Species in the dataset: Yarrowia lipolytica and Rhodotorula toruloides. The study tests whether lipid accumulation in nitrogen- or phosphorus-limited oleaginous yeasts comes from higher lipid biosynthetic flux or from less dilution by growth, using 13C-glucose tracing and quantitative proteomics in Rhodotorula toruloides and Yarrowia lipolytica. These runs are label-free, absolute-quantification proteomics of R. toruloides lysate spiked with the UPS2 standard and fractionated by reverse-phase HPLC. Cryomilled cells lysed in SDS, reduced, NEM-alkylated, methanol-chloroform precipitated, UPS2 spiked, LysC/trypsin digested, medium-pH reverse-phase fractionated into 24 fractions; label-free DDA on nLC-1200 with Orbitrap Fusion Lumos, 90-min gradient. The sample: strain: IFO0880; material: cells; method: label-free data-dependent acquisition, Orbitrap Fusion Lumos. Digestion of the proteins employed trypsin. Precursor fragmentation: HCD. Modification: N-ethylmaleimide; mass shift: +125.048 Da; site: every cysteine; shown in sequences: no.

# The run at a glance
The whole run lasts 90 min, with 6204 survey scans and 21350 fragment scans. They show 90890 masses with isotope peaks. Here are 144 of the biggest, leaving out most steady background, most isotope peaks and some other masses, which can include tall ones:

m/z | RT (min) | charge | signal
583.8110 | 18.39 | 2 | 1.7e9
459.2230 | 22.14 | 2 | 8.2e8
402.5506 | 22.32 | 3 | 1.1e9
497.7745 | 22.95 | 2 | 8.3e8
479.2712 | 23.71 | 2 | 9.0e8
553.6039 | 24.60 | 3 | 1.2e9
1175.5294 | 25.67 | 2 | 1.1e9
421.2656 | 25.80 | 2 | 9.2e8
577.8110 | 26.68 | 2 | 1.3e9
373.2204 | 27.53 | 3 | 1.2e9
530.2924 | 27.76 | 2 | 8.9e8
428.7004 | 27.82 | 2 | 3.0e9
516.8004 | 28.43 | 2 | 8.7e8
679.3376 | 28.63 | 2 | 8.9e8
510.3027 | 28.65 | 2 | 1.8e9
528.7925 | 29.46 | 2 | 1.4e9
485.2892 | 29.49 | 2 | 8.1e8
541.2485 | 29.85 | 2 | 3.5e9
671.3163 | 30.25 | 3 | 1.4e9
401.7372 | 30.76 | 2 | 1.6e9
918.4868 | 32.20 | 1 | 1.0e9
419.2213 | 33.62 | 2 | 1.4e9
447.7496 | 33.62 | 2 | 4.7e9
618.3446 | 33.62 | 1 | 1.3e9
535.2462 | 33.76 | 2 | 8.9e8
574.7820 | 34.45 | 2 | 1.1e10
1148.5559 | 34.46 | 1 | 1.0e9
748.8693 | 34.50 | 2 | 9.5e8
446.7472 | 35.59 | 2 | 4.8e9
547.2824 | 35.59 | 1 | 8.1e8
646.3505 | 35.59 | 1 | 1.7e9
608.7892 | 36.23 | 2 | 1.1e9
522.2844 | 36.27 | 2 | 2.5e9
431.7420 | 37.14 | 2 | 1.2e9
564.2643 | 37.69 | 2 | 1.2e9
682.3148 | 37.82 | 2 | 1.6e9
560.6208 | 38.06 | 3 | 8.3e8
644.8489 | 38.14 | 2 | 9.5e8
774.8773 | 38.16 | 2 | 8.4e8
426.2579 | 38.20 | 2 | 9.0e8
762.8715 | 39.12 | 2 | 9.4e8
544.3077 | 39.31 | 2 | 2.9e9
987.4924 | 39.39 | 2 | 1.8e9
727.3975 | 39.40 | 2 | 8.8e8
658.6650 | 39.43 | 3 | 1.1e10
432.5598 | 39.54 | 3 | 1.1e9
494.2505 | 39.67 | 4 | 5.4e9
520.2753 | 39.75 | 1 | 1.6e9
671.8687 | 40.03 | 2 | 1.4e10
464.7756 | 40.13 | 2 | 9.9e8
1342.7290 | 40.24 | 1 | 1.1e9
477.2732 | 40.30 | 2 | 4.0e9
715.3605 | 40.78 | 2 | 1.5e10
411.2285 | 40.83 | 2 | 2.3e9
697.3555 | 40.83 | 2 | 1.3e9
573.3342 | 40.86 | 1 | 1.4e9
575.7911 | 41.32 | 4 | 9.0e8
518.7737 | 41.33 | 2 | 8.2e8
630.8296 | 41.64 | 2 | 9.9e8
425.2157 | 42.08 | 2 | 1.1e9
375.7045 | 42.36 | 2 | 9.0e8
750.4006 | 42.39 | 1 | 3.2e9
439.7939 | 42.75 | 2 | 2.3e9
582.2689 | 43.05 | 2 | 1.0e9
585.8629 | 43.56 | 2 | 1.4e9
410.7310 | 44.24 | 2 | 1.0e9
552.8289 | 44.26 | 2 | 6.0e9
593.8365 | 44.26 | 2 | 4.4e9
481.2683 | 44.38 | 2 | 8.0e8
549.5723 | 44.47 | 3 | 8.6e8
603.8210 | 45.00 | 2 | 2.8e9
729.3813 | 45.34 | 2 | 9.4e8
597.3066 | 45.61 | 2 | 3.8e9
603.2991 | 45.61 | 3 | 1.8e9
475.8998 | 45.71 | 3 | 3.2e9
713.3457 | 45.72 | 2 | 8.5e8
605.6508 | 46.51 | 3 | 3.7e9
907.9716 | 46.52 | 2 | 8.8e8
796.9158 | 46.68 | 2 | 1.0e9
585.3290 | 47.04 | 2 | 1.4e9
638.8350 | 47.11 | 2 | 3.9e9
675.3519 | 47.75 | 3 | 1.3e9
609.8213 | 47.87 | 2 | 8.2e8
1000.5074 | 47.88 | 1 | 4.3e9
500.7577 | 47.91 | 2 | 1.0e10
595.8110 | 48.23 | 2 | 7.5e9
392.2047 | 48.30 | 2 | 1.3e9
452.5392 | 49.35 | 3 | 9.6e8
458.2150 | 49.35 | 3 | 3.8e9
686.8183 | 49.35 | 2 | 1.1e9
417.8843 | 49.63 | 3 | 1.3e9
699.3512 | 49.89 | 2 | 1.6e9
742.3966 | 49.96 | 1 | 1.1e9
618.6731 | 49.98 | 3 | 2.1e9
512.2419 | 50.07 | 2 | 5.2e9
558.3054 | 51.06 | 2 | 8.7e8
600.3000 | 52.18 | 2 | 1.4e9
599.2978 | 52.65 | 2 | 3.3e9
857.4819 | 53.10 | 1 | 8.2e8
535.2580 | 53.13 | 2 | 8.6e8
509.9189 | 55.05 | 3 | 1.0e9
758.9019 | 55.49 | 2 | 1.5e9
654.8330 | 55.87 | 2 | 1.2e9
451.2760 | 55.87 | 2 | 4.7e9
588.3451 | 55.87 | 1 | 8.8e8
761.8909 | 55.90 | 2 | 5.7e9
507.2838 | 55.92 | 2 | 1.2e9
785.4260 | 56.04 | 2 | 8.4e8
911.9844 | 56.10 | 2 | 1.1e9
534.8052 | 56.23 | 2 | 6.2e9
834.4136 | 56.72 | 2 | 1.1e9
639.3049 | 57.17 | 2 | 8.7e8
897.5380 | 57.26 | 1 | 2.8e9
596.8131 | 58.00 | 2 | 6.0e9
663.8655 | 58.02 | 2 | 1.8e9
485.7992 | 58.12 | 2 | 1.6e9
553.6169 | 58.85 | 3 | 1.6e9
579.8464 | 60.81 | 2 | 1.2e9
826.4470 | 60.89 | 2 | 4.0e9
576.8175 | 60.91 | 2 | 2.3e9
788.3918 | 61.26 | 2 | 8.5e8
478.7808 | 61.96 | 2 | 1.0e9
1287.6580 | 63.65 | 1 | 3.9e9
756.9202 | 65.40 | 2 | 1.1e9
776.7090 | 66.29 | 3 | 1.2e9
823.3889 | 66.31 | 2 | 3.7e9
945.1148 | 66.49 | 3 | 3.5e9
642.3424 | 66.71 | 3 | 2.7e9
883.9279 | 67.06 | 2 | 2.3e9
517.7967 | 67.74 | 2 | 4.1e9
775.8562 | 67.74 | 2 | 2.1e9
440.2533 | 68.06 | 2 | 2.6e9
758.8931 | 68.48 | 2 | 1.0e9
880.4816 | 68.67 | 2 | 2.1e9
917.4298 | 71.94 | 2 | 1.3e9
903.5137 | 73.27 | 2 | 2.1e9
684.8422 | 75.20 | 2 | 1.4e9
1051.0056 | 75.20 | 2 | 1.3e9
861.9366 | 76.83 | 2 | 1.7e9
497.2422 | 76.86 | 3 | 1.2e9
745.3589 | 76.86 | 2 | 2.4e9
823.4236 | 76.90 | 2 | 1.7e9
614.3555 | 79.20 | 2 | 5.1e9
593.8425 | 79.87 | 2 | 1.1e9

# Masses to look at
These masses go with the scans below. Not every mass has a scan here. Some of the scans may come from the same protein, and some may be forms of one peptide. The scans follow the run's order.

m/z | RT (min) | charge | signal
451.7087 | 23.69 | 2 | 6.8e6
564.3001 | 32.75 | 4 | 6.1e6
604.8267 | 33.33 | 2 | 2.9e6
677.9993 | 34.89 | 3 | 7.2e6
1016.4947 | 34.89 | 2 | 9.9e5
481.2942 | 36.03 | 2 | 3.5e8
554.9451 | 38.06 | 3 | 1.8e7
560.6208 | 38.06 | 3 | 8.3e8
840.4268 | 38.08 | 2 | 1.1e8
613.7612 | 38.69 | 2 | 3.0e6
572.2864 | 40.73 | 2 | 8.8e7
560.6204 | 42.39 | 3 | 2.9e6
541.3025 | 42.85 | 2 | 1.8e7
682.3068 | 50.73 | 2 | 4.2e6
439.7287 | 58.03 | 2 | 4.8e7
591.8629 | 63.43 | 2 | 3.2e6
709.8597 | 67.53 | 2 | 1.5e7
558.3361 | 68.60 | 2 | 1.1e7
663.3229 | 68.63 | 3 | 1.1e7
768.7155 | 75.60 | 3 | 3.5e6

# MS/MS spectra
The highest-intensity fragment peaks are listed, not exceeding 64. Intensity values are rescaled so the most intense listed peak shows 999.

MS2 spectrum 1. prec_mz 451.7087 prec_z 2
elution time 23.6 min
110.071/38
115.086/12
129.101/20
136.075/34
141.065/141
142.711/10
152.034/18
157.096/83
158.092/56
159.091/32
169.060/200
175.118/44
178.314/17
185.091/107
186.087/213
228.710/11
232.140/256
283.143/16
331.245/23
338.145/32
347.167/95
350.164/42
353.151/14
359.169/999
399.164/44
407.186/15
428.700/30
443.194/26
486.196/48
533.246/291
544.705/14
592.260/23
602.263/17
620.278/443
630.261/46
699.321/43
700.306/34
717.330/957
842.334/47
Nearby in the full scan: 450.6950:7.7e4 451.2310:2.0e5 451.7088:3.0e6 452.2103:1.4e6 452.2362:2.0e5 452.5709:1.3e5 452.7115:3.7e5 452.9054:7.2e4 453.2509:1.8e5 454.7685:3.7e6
Ion assignments: 157.096 = int(PS-28); 158.092 = a2; 159.091 = Imm-W; 169.060 = b2-17; 175.118 = y1; 185.091 = int(PS); 186.087 = b2; 232.140 = y2; 283.143 = b3; 347.167 = y3; 350.164 = y6-18^2; 359.169 = y6^2; 407.186 = y7-18^2; 443.194 = prec-17^2; 486.196 = int(PSWD); 533.246 = y4; 602.263 = y5-18; 620.278 = y5; 699.321 = y6-18; 700.306 = y6-17; 717.330 = y6
Putative IDs: {"ANPSWDGR": "99%"}
Protein: BY PROTMAP: gi|472583675|gb|EMS21299.1| oxoglutarate/iron-dependent oxygenase [Rhodosporidium toruloides NP11] gi|647403281|emb|CDR49423.1| RHTO0S26e01442g1_1 [Rhodosporidium toruloides] (FGENESH: predicted gene_4.186, A0A0K3C9W0)

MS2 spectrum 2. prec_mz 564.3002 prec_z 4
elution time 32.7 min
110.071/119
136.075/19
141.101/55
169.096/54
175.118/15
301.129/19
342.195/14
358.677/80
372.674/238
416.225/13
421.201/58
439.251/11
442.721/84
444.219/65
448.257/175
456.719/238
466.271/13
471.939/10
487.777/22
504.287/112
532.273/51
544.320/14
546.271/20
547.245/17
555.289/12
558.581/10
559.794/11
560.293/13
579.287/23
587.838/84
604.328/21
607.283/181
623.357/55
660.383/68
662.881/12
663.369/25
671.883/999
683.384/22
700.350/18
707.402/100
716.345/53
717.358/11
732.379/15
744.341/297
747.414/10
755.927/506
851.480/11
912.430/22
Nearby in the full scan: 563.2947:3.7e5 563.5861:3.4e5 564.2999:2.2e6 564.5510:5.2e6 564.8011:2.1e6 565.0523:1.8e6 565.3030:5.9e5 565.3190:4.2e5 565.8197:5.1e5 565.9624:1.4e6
Ion assignments: 110.071 = Imm-H; 136.075 = Imm-Y; 141.101 = int(PA-28); 169.096 = int(PA); 175.118 = y1; 301.129 = int(YH); 372.674 = b6^2; 416.225 = a4; 421.201 = b7^2; 444.219 = b4; 448.257 = y13^3; 456.719 = b8^2; 471.939 = y14^3; 487.777 = y9^2; 504.287 = y15^3; 532.273 = b15^3; 544.320 = y10^2; 559.794 = prec-18^4; 579.287 = a5; 587.838 = y11^2; 604.328 = y17^3; 607.283 = b5; 623.357 = y12^2; 660.383 = y6; 662.881 = y13-18^2; 663.369 = y13-17^2; 671.883 = y13^2; 707.402 = y14^2; 716.345 = a6; 744.341 = b6; 747.414 = y15-17^2; 755.927 = y15^2; 912.430 = b8
Putative IDs: {"RASEYHPAPASLSARPPPPPR": "99%"}
Protein: FGENESH: predicted gene_5.623 protein (FGENESH: predicted gene_5.623, A0A0K3CF63)

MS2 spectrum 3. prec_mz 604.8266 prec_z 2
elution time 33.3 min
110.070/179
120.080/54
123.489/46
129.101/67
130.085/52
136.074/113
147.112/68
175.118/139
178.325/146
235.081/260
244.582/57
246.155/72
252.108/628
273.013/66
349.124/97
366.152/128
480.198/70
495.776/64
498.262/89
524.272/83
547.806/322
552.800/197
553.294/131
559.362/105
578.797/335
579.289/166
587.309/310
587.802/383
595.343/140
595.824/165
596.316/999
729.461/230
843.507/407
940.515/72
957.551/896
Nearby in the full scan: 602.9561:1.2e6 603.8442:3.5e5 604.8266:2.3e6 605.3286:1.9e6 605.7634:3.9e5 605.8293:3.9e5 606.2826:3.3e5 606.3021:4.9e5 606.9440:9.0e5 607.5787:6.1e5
Ion assignments: 110.070 = Imm-H; 175.118 = y1; 235.081 = b2-17; 246.155 = y2; 252.108 = b2; 349.124 = b3-17; 366.152 = b3; 480.198 = b4; 547.806 = y10^2; 559.362 = y5; 595.824 = prec-18^2; 596.316 = prec-17^2; 729.461 = y7; 843.507 = y8; 940.515 = y9-17; 957.551 = y9
Putative IDs: {"NHNNGLTLVAR": "99%"}
Protein: Serine/threonine-protein phosphatase (FGENESH: predicted gene_1.603, A0A061AM61)

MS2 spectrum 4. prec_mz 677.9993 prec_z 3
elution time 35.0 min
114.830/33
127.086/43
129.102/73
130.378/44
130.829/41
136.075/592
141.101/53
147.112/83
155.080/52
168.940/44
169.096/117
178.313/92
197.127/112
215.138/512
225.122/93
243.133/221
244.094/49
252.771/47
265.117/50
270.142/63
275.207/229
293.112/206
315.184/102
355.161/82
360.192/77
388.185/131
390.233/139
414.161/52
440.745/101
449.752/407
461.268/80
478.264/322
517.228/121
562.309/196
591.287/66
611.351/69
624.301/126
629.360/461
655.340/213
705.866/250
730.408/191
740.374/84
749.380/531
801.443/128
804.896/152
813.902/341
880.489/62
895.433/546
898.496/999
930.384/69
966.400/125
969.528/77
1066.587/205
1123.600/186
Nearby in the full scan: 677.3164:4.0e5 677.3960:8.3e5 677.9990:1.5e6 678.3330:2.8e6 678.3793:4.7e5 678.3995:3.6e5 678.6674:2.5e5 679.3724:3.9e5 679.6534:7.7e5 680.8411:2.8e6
Ion assignments: 127.086 = int(GP-28); 129.102 = y1-18; 136.075 = Imm-Y; 141.101 = int(PA-28); 147.112 = y1; 155.080 = int(GP); 169.096 = int(PA); 215.138 = a2; 225.122 = b2-18; 243.133 = b2; 244.094 = int(GEG); 265.117 = int(YE-28); 270.142 = int(PAT); 275.207 = y2; 293.112 = int(YE); 315.184 = y6^2; 355.161 = int(EGPA); 388.185 = b3-18; 390.233 = y3; 440.745 = y9-18^2; 449.752 = y9^2; 461.268 = y4; 517.228 = b4-18; 562.309 = y12^2; 611.351 = y6-18; 629.360 = y6; 655.340 = y14^2; 705.866 = y15^2; 730.408 = y7; 740.374 = y16-18^2; 749.380 = y16^2; 801.443 = y8; 804.896 = y17-18^2; 813.902 = y17^2; 880.489 = y9-18; 895.433 = y18^2; 898.496 = y9; 966.400 = b9; 969.528 = y10; 1066.587 = y11; 1123.600 = y12
Putative IDs: {"ELYESTGEGPAPATPAADKK": "99%"}
Protein: BY PROTMAP: gi|472582887|gb|EMS20549.1| Hmg20b-like protein [Rhodosporidium toruloides NP11] gi|647396784|emb|CDR39320.1| RHTO0S04e03884g1_1 [Rhodosporidium toruloides] (FGENESH: predicted gene_9.198, A0A0K3CP74)

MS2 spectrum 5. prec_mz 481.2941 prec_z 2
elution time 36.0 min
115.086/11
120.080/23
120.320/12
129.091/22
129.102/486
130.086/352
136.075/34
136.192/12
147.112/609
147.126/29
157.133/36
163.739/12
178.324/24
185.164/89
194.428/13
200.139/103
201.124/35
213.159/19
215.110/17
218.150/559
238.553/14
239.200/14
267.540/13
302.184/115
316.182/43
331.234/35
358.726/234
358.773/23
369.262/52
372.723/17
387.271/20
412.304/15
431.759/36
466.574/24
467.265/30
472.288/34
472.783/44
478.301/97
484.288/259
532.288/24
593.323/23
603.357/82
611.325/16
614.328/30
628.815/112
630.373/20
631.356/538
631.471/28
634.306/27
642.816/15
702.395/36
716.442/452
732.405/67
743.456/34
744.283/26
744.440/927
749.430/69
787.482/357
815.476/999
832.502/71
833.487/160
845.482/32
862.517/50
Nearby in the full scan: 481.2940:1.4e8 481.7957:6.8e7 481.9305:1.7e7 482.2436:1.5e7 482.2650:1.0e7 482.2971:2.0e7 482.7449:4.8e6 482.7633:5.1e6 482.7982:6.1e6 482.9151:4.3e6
Ion assignments: 120.080 = Imm-F; 129.102 = y1-18; 130.086 = y1-17; 147.112 = y1; 185.164 = a2; 200.139 = y2-18; 201.124 = y2-17; 213.159 = b2; 218.150 = y2; 316.182 = b5^2; 331.234 = y3; 369.262 = b3; 372.723 = b6^2; 431.759 = y7^2; 467.265 = b4-17; 472.288 = prec-18^2; 472.783 = prec-17^2; 478.301 = y4; 484.288 = b4; 532.288 = int(IRDF); 593.323 = y5; 603.357 = a5; 614.328 = b5-17; 631.356 = b5; 716.442 = a6; 732.405 = y6-17; 744.440 = b6; 749.430 = y6; 787.482 = a7; 815.476 = b7; 845.482 = y7-17; 862.517 = y7
Putative IDs: {"VIRDFIAK": "99%"}
Protein: Triosephosphate isomerase (AAT19DRAFT_9300, A0A2T0A1U1)

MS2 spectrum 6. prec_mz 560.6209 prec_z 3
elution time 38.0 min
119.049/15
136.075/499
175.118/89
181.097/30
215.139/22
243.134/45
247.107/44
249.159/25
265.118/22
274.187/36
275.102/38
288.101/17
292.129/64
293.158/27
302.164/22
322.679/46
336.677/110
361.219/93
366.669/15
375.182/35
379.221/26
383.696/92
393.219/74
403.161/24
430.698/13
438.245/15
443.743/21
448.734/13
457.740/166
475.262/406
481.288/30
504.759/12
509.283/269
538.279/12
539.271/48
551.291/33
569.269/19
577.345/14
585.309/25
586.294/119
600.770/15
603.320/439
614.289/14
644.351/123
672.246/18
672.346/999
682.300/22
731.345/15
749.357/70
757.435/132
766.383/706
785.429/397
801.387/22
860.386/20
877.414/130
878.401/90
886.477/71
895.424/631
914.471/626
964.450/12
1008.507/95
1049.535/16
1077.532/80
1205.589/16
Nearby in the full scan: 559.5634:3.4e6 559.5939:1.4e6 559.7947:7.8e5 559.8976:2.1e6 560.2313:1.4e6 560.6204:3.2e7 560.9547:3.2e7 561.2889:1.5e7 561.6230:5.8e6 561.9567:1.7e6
Ion assignments: 136.075 = Imm-Y; 175.118 = y1; 215.139 = int(IE-28); 243.134 = int(IE); 274.187 = y2; 292.129 = int(YQ); 293.158 = y5-18^2; 302.164 = y5^2; 336.677 = b6^2; 361.219 = y3; 375.182 = y6-17^2; 383.696 = y6^2; 393.219 = b7^2; 438.245 = b4; 448.734 = b8-18^2; 457.740 = b8^2; 475.262 = y4; 481.288 = a5; 504.759 = y8^2; 509.283 = b5; 539.271 = b9^2; 585.309 = y5-18; 586.294 = y9^2; 603.320 = y5; 644.351 = a6; 672.346 = b6; 749.357 = y6-17; 757.435 = a7; 766.383 = y6; 785.429 = b7; 877.414 = y7-18; 878.401 = y7-17; 886.477 = a8; 895.424 = y7; 914.471 = b8; 1008.507 = y8; 1049.535 = a9; 1077.532 = b9; 1205.589 = b10
Putative IDs: {"RPPSAYIEYQNSVR": "99%"}
Protein: BY PROTMAP: gi|472582887|gb|EMS20549.1| Hmg20b-like protein [Rhodosporidium toruloides NP11] gi|647396784|emb|CDR39320.1| RHTO0S04e03884g1_1 [Rhodosporidium toruloides] (FGENESH: predicted gene_9.198, A0A0K3CP74)

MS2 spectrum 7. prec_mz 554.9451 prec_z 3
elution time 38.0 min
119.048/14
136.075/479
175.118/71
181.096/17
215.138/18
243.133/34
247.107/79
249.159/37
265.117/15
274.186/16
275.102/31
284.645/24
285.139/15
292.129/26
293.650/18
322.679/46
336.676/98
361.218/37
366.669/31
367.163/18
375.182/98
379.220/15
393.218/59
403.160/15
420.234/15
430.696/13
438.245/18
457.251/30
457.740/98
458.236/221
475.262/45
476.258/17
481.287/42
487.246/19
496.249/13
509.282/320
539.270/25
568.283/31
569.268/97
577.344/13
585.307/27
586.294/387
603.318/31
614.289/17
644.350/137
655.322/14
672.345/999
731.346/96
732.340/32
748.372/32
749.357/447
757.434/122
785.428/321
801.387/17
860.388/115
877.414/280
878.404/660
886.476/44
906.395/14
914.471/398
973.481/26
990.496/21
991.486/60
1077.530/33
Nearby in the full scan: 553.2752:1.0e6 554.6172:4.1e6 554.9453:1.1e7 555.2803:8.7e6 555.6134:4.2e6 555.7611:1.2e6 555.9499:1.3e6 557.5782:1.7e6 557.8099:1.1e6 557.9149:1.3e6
Against scan 6, the neutral mass is about 17.03 Da lighter. Shared peaks include scan 6's b8, b8^2, b9, b9^2, y1, y2, y3 and y4. Shifted by that mass, divided by the ion's charge: that scan's y5 to 586.294, y5^2 to 293.650, y6 to 749.357, y6^2 to 375.182, y7 to 878.404.
Ion assignments: 136.075 = Imm-Y; 175.118 = y1; 215.138 = int(IE-28); 243.133 = int(IE); 247.107 = int(YQ[Ammonia-loss]-28); 274.186 = y2; 275.102 = int(YQ[Ammonia-loss]); 284.645 = y5-18^2; 285.139 = y5-17^2; 293.650 = y5^2; 336.676 = b6^2; 361.218 = y3; 366.669 = y6-17^2; 375.182 = y6^2; 393.218 = b7^2; 420.234 = b4-18; 430.696 = y7-18^2; 438.245 = b4; 457.251 = y4-18; 457.740 = b8^2; 458.236 = y4-17; 475.262 = y4; 481.287 = a5; 496.249 = y8^2; 509.282 = b5; 539.270 = b9^2; 568.283 = y5-18; 569.268 = y5-17; 586.294 = y5; 644.350 = a6; 655.322 = b6-17; 672.345 = b6; 731.346 = y6-18; 749.357 = y6; 757.434 = a7; 785.428 = b7; 860.388 = y7-18; 878.404 = y7; 886.476 = a8; 914.471 = b8; 973.481 = y8-18; 991.486 = y8; 1077.530 = b9
Putative IDs: {"RPPSAYIEYQ[Ammonia-loss]NSVR": "70%"}
Protein: BY PROTMAP: gi|472582887|gb|EMS20549.1| Hmg20b-like protein [Rhodosporidium toruloides NP11] gi|647396784|emb|CDR39320.1| RHTO0S04e03884g1_1 [Rhodosporidium toruloides] (FGENESH: predicted gene_9.198, A0A0K3CP74), if the peptide is right

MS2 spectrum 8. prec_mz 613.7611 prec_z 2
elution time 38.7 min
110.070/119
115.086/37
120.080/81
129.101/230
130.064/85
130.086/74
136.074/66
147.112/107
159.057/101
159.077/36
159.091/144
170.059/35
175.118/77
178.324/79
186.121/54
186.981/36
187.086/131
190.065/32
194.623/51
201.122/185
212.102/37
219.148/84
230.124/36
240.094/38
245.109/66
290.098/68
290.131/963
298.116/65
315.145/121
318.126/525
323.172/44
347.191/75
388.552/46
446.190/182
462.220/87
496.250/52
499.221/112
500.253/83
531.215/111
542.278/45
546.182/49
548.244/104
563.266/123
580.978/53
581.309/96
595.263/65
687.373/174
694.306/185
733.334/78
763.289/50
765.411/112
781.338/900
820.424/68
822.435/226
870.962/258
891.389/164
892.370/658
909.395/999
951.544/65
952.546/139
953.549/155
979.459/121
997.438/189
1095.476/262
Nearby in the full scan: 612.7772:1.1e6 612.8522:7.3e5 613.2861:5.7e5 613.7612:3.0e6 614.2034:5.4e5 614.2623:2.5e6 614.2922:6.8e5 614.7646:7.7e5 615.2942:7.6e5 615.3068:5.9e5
Ion assignments: 129.101 = y1-18; 130.086 = y1-17; 147.112 = y1; 159.091 = Imm-W; 290.131 = a2; 315.145 = int(WQ); 318.126 = b2; 347.191 = y3; 446.190 = b3; 462.220 = y4; 548.244 = y9^2; 563.266 = y5; 694.306 = y6; 781.338 = y7; 891.389 = y8-18; 892.370 = y8-17; 909.395 = y8; 1095.476 = y9
Putative IDs: {"MWQSMTDAEK": "99%"}
Protein: BY PROTMAP: gi|472582887|gb|EMS20549.1| Hmg20b-like protein [Rhodosporidium toruloides NP11] gi|647396784|emb|CDR39320.1| RHTO0S04e03884g1_1 [Rhodosporidium toruloides] (FGENESH: predicted gene_9.198, A0A0K3CP74)

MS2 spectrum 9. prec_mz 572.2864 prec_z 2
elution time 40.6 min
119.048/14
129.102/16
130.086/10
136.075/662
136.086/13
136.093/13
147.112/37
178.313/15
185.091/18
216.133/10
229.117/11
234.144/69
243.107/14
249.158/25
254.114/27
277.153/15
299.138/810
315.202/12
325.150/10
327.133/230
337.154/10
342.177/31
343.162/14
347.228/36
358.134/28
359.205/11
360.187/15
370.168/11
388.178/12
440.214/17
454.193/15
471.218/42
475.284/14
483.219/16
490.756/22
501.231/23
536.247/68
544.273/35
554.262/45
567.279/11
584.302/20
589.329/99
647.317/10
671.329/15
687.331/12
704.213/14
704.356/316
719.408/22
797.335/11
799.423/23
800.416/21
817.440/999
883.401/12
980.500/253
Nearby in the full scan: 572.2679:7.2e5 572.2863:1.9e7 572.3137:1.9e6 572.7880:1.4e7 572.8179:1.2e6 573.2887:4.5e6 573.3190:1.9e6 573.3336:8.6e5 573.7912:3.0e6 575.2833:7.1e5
Ion assignments: 129.102 = y1-18; 130.086 = y1-17; 136.075 = Imm-Y; 147.112 = y1; 216.133 = y2-18; 229.117 = int(LD); 234.144 = y2; 243.107 = int(NQ); 249.158 = int(YL-28); 277.153 = int(YL); 299.138 = a2; 327.133 = b2; 343.162 = int(LDN); 347.228 = y3; 358.134 = int(DNQ); 440.214 = b3; 471.218 = int(LDNQ); 475.284 = y4; 490.756 = y8^2; 589.329 = y5; 687.331 = y6-17; 704.356 = y6; 797.335 = b6; 799.423 = y7-18; 800.416 = y7-17; 817.440 = y7; 980.500 = y8
Putative IDs: {"YYLDNQLSK": "99%"}
Protein: DNA polymerase (Rt10032_c01g0450, A0A511K7V3)

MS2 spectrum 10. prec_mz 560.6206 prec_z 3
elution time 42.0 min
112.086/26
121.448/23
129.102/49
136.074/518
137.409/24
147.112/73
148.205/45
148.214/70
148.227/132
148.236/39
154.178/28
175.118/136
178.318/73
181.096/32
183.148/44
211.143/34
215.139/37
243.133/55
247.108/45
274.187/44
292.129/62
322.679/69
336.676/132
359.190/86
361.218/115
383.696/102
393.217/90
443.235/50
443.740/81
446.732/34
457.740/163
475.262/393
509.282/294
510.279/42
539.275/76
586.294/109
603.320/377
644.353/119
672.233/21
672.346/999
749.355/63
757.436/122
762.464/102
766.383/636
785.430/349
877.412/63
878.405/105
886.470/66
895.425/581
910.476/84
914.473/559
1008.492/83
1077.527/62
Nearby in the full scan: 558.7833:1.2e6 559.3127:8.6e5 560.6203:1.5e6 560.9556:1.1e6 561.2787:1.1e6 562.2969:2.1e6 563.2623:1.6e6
The same precursor as scan 6, but 4 min later. Recurring here: scan 6's y2, y3, y4, y5, y6, y6^2, y7 and y9^2.
Ion assignments: 112.086 = Imm-R-17; 136.074 = Imm-Y; 175.118 = y1; 215.139 = int(IE-28); 243.133 = int(IE); 274.187 = y2; 292.129 = int(YQ); 336.676 = b6^2; 361.218 = y3; 383.696 = y6^2; 393.217 = b7^2; 457.740 = b8^2; 475.262 = y4; 509.282 = b5; 539.275 = b9^2; 586.294 = y9^2; 603.320 = y5; 644.353 = a6; 672.346 = b6; 749.355 = y6-17; 757.436 = a7; 766.383 = y6; 785.430 = b7; 877.412 = y7-18; 878.405 = y7-17; 895.425 = y7; 914.473 = b8; 1077.527 = b9
Putative IDs: {"RPPSAYIEYQNSVR": "99%"}
Protein: BY PROTMAP: gi|472582887|gb|EMS20549.1| Hmg20b-like protein [Rhodosporidium toruloides NP11] gi|647396784|emb|CDR39320.1| RHTO0S04e03884g1_1 [Rhodosporidium toruloides] (FGENESH: predicted gene_9.198, A0A0K3CP74)

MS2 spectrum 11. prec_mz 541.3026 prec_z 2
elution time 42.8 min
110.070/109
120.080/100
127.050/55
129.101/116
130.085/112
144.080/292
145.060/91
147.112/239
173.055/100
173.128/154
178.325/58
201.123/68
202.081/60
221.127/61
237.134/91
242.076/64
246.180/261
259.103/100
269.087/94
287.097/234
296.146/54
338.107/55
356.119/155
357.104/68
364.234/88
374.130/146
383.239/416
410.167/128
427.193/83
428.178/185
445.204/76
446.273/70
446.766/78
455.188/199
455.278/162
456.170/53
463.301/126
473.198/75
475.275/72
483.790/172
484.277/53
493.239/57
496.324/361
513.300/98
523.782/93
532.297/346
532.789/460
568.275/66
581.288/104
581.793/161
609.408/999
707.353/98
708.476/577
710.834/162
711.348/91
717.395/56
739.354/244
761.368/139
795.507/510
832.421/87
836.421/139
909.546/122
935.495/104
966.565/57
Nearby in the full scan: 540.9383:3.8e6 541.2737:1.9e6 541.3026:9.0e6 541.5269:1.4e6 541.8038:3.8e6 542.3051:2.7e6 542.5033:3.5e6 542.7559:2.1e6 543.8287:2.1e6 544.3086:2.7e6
Ion assignments: 110.070 = Imm-H; 129.101 = y1-18; 130.085 = y1-17; 145.060 = a2; 147.112 = y1; 173.055 = b2; 202.081 = int(NS); 237.134 = int(HV); 246.180 = y2; 259.103 = a3; 269.087 = b3-18; 287.097 = b3; 356.119 = b4-18; 357.104 = b4-17; 364.234 = int(LLH); 374.130 = b4; 383.239 = y3; 445.204 = a5; 446.273 = y8-18^2; 446.766 = y8-17^2; 455.188 = b5-18; 455.278 = y8^2; 456.170 = b5-17; 463.301 = int(VLLH); 473.198 = b5; 475.275 = y9-17^2; 483.790 = y9^2; 496.324 = y4; 532.297 = prec-18^2; 532.789 = prec-17^2; 568.275 = b6-18; 609.408 = y5; 708.476 = y6; 795.507 = y7; 836.421 = b8; 909.546 = y8; 935.495 = b9; 966.565 = y9
Putative IDs: {"N[Deamidated]GNSVLLHVK": "99%"}
Protein: a variant or close relative of DNA polymerase (Rt10032_c01g0450, A0A511K7V3)

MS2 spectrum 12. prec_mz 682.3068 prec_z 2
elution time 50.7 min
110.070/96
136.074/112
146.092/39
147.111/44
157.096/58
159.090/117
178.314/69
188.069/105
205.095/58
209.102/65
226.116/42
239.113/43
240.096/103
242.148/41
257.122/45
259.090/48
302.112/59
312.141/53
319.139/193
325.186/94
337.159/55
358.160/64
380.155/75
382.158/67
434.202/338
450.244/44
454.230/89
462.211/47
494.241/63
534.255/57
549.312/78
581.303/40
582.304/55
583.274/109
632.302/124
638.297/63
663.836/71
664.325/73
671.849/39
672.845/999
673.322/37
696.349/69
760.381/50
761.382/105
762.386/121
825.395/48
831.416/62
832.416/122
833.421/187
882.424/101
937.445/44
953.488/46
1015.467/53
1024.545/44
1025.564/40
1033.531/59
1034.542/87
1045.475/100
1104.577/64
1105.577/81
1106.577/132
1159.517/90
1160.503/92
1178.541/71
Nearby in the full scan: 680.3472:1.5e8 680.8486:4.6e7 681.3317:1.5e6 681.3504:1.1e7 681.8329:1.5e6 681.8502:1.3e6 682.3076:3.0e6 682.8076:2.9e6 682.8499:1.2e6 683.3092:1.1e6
Ion assignments: 110.070 = Imm-H; 136.074 = Imm-Y; 159.090 = Imm-W; 205.095 = y1; 209.102 = b2; 302.112 = y2-17; 319.139 = y2; 337.159 = b3; 450.244 = b4; 549.312 = b5; 696.349 = b6; 825.395 = b7; 1045.475 = b9; 1159.517 = b10
Putative IDs: {"AHQLVM[Oxidation]EGYNW": "99%"}
Protein: Serine/threonine-protein phosphatase (FGENESH: predicted gene_1.603, A0A061AM61)

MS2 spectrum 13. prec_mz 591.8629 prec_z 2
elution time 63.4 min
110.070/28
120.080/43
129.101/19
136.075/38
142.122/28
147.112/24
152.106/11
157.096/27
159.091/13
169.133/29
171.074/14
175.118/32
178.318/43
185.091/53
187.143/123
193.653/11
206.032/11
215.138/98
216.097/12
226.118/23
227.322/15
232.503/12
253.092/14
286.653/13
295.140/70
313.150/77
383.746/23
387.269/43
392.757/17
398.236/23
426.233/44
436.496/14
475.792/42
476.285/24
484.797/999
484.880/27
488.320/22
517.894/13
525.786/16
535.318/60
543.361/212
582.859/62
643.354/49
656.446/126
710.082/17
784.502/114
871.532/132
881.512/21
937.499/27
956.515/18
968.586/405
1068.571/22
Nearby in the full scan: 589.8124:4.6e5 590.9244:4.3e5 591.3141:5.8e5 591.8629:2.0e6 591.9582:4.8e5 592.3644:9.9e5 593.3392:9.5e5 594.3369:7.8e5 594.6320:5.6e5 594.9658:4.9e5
Ion assignments: 129.101 = int(GV-28); 157.096 = int(GV); 175.118 = y1; 185.091 = int(PS); 187.143 = a2; 215.138 = b2; 216.097 = int(SQ); 295.140 = int(PSQ-18); 313.150 = int(PSQ); 387.269 = y3; 392.757 = y7^2; 398.236 = int(QIGV); 426.233 = int(PSQI); 475.792 = y9-18^2; 476.285 = y9-17^2; 484.797 = y9^2; 535.318 = y10^2; 543.361 = y5; 582.859 = prec-18^2; 656.446 = y6; 784.502 = y7; 871.532 = y8; 968.586 = y9
Putative IDs: {"LTPSQIGVVLR": "99%"}
Protein: 40S ribosomal protein S13, variant (AAT19DRAFT_11141, A0A061BLG3)

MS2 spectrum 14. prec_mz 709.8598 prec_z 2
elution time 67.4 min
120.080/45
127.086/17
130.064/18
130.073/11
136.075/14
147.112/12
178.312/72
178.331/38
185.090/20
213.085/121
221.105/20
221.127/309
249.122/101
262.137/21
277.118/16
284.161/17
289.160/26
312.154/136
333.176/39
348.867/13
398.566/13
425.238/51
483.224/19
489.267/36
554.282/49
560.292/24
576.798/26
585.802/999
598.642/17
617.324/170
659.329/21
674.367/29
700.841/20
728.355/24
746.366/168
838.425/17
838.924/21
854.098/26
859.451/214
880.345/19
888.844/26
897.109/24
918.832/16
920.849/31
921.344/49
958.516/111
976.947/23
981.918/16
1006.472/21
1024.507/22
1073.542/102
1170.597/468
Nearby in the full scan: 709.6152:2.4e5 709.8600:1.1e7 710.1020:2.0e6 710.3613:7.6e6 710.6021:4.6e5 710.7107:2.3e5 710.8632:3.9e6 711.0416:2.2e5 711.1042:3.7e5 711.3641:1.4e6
Ion assignments: 120.080 = Imm-F; 147.112 = y1; 185.090 = int(PD-28); 213.085 = int(PD); 221.127 = a2; 249.122 = b2; 262.137 = y2; 312.154 = int(PDV); 333.176 = y3; 425.238 = int(PDVL); 489.267 = y5; 554.282 = int(PDVLE); 576.798 = y12-18^2; 585.802 = y12^2; 617.324 = y7; 659.329 = y13^2; 728.355 = y8-18; 746.366 = y8; 859.451 = y9; 958.516 = y10; 1073.542 = y11; 1170.597 = y12
Putative IDs: {"TFPDVLEGAGVADK": "99%"}
Protein: BY PROTMAP: gi|472582887|gb|EMS20549.1| Hmg20b-like protein [Rhodosporidium toruloides NP11] gi|647396784|emb|CDR39320.1| RHTO0S04e03884g1_1 [Rhodosporidium toruloides] (FGENESH: predicted gene_9.198, A0A0K3CP74)

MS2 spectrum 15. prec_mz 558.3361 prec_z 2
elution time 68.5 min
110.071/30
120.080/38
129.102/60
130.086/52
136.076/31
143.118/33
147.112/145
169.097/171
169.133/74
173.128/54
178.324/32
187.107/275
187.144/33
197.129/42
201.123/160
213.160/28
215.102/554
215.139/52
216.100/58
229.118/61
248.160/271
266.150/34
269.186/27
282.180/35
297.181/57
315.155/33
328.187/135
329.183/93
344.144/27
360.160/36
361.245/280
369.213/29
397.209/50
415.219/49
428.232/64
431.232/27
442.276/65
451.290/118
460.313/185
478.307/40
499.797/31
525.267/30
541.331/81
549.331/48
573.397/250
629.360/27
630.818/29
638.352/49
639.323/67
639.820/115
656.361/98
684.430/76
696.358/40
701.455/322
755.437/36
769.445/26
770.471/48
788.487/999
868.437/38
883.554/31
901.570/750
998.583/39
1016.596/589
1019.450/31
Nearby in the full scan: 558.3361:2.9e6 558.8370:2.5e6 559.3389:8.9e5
Ion assignments: 129.102 = y1-18; 130.086 = y1-17; 147.112 = y1; 173.128 = int(LS-28); 187.107 = a2; 187.144 = int(IT-28); 197.129 = int(IT-18); 201.123 = int(LS); 213.160 = int(LV); 215.102 = b2; 215.139 = int(IT); 216.100 = int(SQ); 229.118 = int(DL); 248.160 = y2; 328.187 = b3; 329.183 = int(LSQ); 361.245 = y3; 397.209 = b4-18; 415.219 = b4; 451.290 = y8^2; 460.313 = y4; 499.797 = y9-18^2; 525.267 = b5-18; 549.331 = prec-18^2; 573.397 = y5; 638.352 = b6-18; 656.361 = b6; 684.430 = y6-17; 701.455 = y6; 770.471 = y7-18; 788.487 = y7; 883.554 = y8-18; 901.570 = y8; 998.583 = y9-18; 1016.596 = y9
Putative IDs: {"VDLSQLVITK": "99%"}
Protein: DNA polymerase (Rt10032_c01g0450, A0A511K7V3)

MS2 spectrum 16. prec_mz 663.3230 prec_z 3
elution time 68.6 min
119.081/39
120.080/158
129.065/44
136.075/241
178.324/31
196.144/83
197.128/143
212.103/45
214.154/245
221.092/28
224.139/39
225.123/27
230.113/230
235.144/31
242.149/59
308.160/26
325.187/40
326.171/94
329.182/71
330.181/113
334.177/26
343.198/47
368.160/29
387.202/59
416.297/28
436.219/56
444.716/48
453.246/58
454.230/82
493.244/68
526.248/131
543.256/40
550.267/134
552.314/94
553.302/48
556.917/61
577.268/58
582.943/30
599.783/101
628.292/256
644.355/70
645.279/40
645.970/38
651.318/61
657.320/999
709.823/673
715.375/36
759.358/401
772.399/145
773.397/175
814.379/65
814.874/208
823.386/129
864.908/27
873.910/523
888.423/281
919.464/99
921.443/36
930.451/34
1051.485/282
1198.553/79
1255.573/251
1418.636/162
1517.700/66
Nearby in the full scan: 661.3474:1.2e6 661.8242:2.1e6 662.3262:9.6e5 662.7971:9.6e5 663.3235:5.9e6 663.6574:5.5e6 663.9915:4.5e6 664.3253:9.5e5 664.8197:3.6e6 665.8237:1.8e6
Ion assignments: 120.080 = Imm-F; 136.075 = Imm-Y; 212.103 = int(TQ-18); 214.154 = a2; 221.092 = int(YG); 224.139 = b2-18; 225.123 = b2-17; 230.113 = int(TQ); 242.149 = b2; 325.187 = b3-18; 326.171 = b3-17; 329.182 = int(TQV); 343.198 = b3; 368.160 = int(YGF); 387.202 = y5^2; 416.297 = y3; 444.716 = y6^2; 453.246 = b4-18; 454.230 = b4-17; 526.248 = y7^2; 552.314 = b5-18; 553.302 = b5-17; 582.943 = y13^3; 599.783 = y8^2; 628.292 = y9^2; 644.355 = y4; 657.320 = prec-18^3; 709.823 = y10^2; 715.375 = b6-18; 759.358 = y11^2; 772.399 = b7-18; 773.397 = y5; 814.379 = y12-18^2; 814.874 = y12-17^2; 823.386 = y12^2; 864.908 = y13-18^2; 873.910 = y13^2; 888.423 = y6; 919.464 = b8-18; 930.451 = y14^2; 1051.485 = y7; 1198.553 = y8; 1255.573 = y9; 1418.636 = y10; 1517.700 = y11
Putative IDs: {"QITQVYGFYDECLRK": "99%"}
Protein: Serine/threonine-protein phosphatase (FGENESH: predicted gene_1.603, A0A061AM61)

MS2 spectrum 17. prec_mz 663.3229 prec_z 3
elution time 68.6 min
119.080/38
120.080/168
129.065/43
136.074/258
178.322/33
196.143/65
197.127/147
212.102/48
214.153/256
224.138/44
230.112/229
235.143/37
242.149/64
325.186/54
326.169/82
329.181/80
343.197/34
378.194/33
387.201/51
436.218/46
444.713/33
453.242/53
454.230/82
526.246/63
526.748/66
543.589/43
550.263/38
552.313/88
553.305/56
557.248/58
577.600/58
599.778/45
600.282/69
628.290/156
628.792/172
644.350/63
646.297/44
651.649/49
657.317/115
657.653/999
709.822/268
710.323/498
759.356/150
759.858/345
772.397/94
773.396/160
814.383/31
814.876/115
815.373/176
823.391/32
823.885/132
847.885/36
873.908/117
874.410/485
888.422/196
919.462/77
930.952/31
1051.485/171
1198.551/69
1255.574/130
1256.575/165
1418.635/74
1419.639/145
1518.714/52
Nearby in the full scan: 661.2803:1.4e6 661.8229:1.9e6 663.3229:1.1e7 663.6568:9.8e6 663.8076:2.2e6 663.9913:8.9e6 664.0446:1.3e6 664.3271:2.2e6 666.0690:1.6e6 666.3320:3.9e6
Same precursor as scan 16 and at about the same time. The peaks in common include scan 16's y8^2, y9, y9^2, y10, y10^2, y11^2, y12^2 and y13^2.
Ion assignments: 120.080 = Imm-F; 136.074 = Imm-Y; 212.102 = int(TQ-18); 214.153 = a2; 224.138 = b2-18; 230.112 = int(TQ); 242.149 = b2; 325.186 = b3-18; 326.169 = b3-17; 329.181 = int(TQV); 343.197 = b3; 378.194 = y5-18^2; 387.201 = y5^2; 444.713 = y6^2; 453.242 = b4-18; 454.230 = b4-17; 526.246 = y7^2; 526.748 = y7^2 13C; 552.313 = b5-18; 599.778 = y8^2; 628.290 = y9^2; 628.792 = y9^2 13C; 644.350 = y4; 657.317 = prec-18^3; 709.822 = y10^2; 759.356 = y11^2; 772.397 = b7-18; 773.396 = y5; 814.383 = y12-18^2; 814.876 = y12-17^2; 815.373 = y12-17^2 13C; 823.391 = y12^2; 873.908 = y13^2; 888.422 = y6; 919.462 = b8-18; 1051.485 = y7; 1198.551 = y8; 1255.574 = y9; 1256.575 = y9 13C; 1418.635 = y10
Putative IDs: {"QITQVYGFYDECLRK": "99%"}
Protein: Serine/threonine-protein phosphatase (FGENESH: predicted gene_1.603, A0A061AM61)

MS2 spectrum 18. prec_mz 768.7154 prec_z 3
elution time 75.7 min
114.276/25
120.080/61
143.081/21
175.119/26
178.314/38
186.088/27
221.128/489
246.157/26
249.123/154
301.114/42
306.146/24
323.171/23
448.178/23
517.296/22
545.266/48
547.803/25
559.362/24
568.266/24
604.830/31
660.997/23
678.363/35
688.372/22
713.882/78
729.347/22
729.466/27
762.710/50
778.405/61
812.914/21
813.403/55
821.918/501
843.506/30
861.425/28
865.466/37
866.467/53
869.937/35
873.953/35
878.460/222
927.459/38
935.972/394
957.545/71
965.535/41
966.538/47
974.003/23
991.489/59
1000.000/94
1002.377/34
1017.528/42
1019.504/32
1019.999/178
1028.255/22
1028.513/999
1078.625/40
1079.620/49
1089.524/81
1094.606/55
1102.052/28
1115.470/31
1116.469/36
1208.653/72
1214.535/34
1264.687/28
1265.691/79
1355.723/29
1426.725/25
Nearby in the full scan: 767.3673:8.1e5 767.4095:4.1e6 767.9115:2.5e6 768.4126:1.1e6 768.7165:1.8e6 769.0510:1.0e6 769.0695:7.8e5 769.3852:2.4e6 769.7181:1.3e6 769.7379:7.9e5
Relative to scan 3, this peptide measures about 1095.49 Da heavier. The peaks in common include scan 3's y1, y2, y5, y7, y8, y9 and y10^2.
Ion assignments: 120.080 = Imm-F; 175.119 = y1; 186.088 = int(GQ); 221.128 = a2; 246.157 = y2; 249.123 = b2; 301.114 = int(GQD); 306.146 = b3; 547.803 = y10^2; 559.362 = y5; 604.830 = y11^2; 678.363 = y12^2; 713.882 = y13^2; 729.466 = y7; 762.710 = prec-18^3; 778.405 = y14^2; 812.914 = y15-18^2; 813.403 = y15-17^2; 821.918 = y15^2; 843.506 = y8; 869.937 = y16-17^2; 878.460 = y16^2; 927.459 = y17-17^2; 935.972 = y17^2; 957.545 = y9; 991.489 = y18-17^2; 1000.000 = y18^2; 1019.504 = y19-18^2; 1019.999 = y19-17^2; 1028.513 = y19^2; 1094.606 = y10; 1102.052 = y20^2; 1208.653 = y11; 1355.723 = y12
Putative IDs: {"TFGQDISEAFNHNNGLTLVAR": "99%"}
Protein: Serine/threonine-protein phosphatase (FGENESH: predicted gene_1.603, A0A061AM61)

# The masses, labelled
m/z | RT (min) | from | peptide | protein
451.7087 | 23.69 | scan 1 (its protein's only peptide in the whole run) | ANPSWDGR | BY PROTMAP: gi|472583675|gb|EMS21299.1| oxoglutarate/iron-dependent oxygenase [Rhodosporidium toruloides NP11] gi|647403281|emb|CDR49423.1| RHTO0S26e01442g1_1 [Rhodosporidium toruloides] (A0A0K3C9W0) (rests on one peptide)
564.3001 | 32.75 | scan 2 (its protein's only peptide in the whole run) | RASEYHPAPASLSARPPPPPR | FGENESH: predicted gene_5.623 protein (A0A0K3CF63) (rests on one peptide)
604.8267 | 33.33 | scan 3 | NHNNGLTLVAR | Serine/threonine-protein phosphatase (A0A061AM61)
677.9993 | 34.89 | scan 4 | ELYESTGEGPAPATPAADKK | BY PROTMAP: gi|472582887|gb|EMS20549.1| Hmg20b-like protein [Rhodosporidium toruloides NP11] gi|647396784|emb|CDR39320.1| RHTO0S04e03884g1_1 [Rhodosporidium toruloides] (A0A0K3CP74)
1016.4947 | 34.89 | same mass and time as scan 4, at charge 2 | ELYESTGEGPAPATPAADKK | BY PROTMAP: gi|472582887|gb|EMS20549.1| Hmg20b-like protein [Rhodosporidium toruloides NP11] gi|647396784|emb|CDR39320.1| RHTO0S04e03884g1_1 [Rhodosporidium toruloides] (A0A0K3CP74)
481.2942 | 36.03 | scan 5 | VIRDFIAK | Triosephosphate isomerase (A0A2T0A1U1)
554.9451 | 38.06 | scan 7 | RPPSAYIEYQ[Ammonia-loss]NSVR (uncertain) | BY PROTMAP: gi|472582887|gb|EMS20549.1| Hmg20b-like protein [Rhodosporidium toruloides NP11] gi|647396784|emb|CDR39320.1| RHTO0S04e03884g1_1 [Rhodosporidium toruloides] (A0A0K3CP74), if the peptide is right
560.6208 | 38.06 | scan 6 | RPPSAYIEYQNSVR | BY PROTMAP: gi|472582887|gb|EMS20549.1| Hmg20b-like protein [Rhodosporidium toruloides NP11] gi|647396784|emb|CDR39320.1| RHTO0S04e03884g1_1 [Rhodosporidium toruloides] (A0A0K3CP74)
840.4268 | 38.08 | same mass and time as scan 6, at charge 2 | RPPSAYIEYQNSVR | BY PROTMAP: gi|472582887|gb|EMS20549.1| Hmg20b-like protein [Rhodosporidium toruloides NP11] gi|647396784|emb|CDR39320.1| RHTO0S04e03884g1_1 [Rhodosporidium toruloides] (A0A0K3CP74)
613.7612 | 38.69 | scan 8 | MWQSMTDAEK | BY PROTMAP: gi|472582887|gb|EMS20549.1| Hmg20b-like protein [Rhodosporidium toruloides NP11] gi|647396784|emb|CDR39320.1| RHTO0S04e03884g1_1 [Rhodosporidium toruloides] (A0A0K3CP74)
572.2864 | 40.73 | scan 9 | YYLDNQLSK | DNA polymerase (A0A511K7V3)
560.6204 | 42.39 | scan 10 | RPPSAYIEYQNSVR | BY PROTMAP: gi|472582887|gb|EMS20549.1| Hmg20b-like protein [Rhodosporidium toruloides NP11] gi|647396784|emb|CDR39320.1| RHTO0S04e03884g1_1 [Rhodosporidium toruloides] (A0A0K3CP74)
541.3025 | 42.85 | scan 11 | N[Deamidated]GNSVLLHVK | a variant or close relative of DNA polymerase (A0A511K7V3)
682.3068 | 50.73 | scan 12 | AHQLVM[Oxidation]EGYNW | Serine/threonine-protein phosphatase (A0A061AM61)
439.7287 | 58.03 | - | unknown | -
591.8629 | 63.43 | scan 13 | LTPSQIGVVLR | 40S ribosomal protein S13, variant (A0A061BLG3)
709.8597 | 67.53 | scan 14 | TFPDVLEGAGVADK | BY PROTMAP: gi|472582887|gb|EMS20549.1| Hmg20b-like protein [Rhodosporidium toruloides NP11] gi|647396784|emb|CDR39320.1| RHTO0S04e03884g1_1 [Rhodosporidium toruloides] (A0A0K3CP74)
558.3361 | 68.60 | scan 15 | VDLSQLVITK | DNA polymerase (A0A511K7V3)
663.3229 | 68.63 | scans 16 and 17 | QITQVYGFYDECLRK | Serine/threonine-protein phosphatase (A0A061AM61)
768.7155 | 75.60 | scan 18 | TFGQDISEAFNHNNGLTLVAR | Serine/threonine-protein phosphatase (A0A061AM61)

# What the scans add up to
- Scans 3, 12, 16, 17 and 18: 4 peptides of Serine/threonine-protein phosphatase (FGENESH: predicted gene_1.603, A0A061AM61). These scans cover residues 119-133 and 216-247 of its 306 residues.
- Scans 4, 6, 8, 10 and 14: 4 peptides of BY PROTMAP: gi|472582887|gb|EMS20549.1| Hmg20b-like protein [Rhodosporidium toruloides NP11] gi|647396784|emb|CDR39320.1| RHTO0S04e03884g1_1 [Rhodosporidium toruloides] (FGENESH: predicted gene_9.198, A0A0K3CP74). These scans cover residues 52-65, 99-112, 134-143 and 162-181 of its 264 residues. Scan 7 may belong here too.
- Scans 9, 11 and 15: 3 peptides of DNA polymerase (Rt10032_c01g0450, A0A511K7V3) or of its close relatives.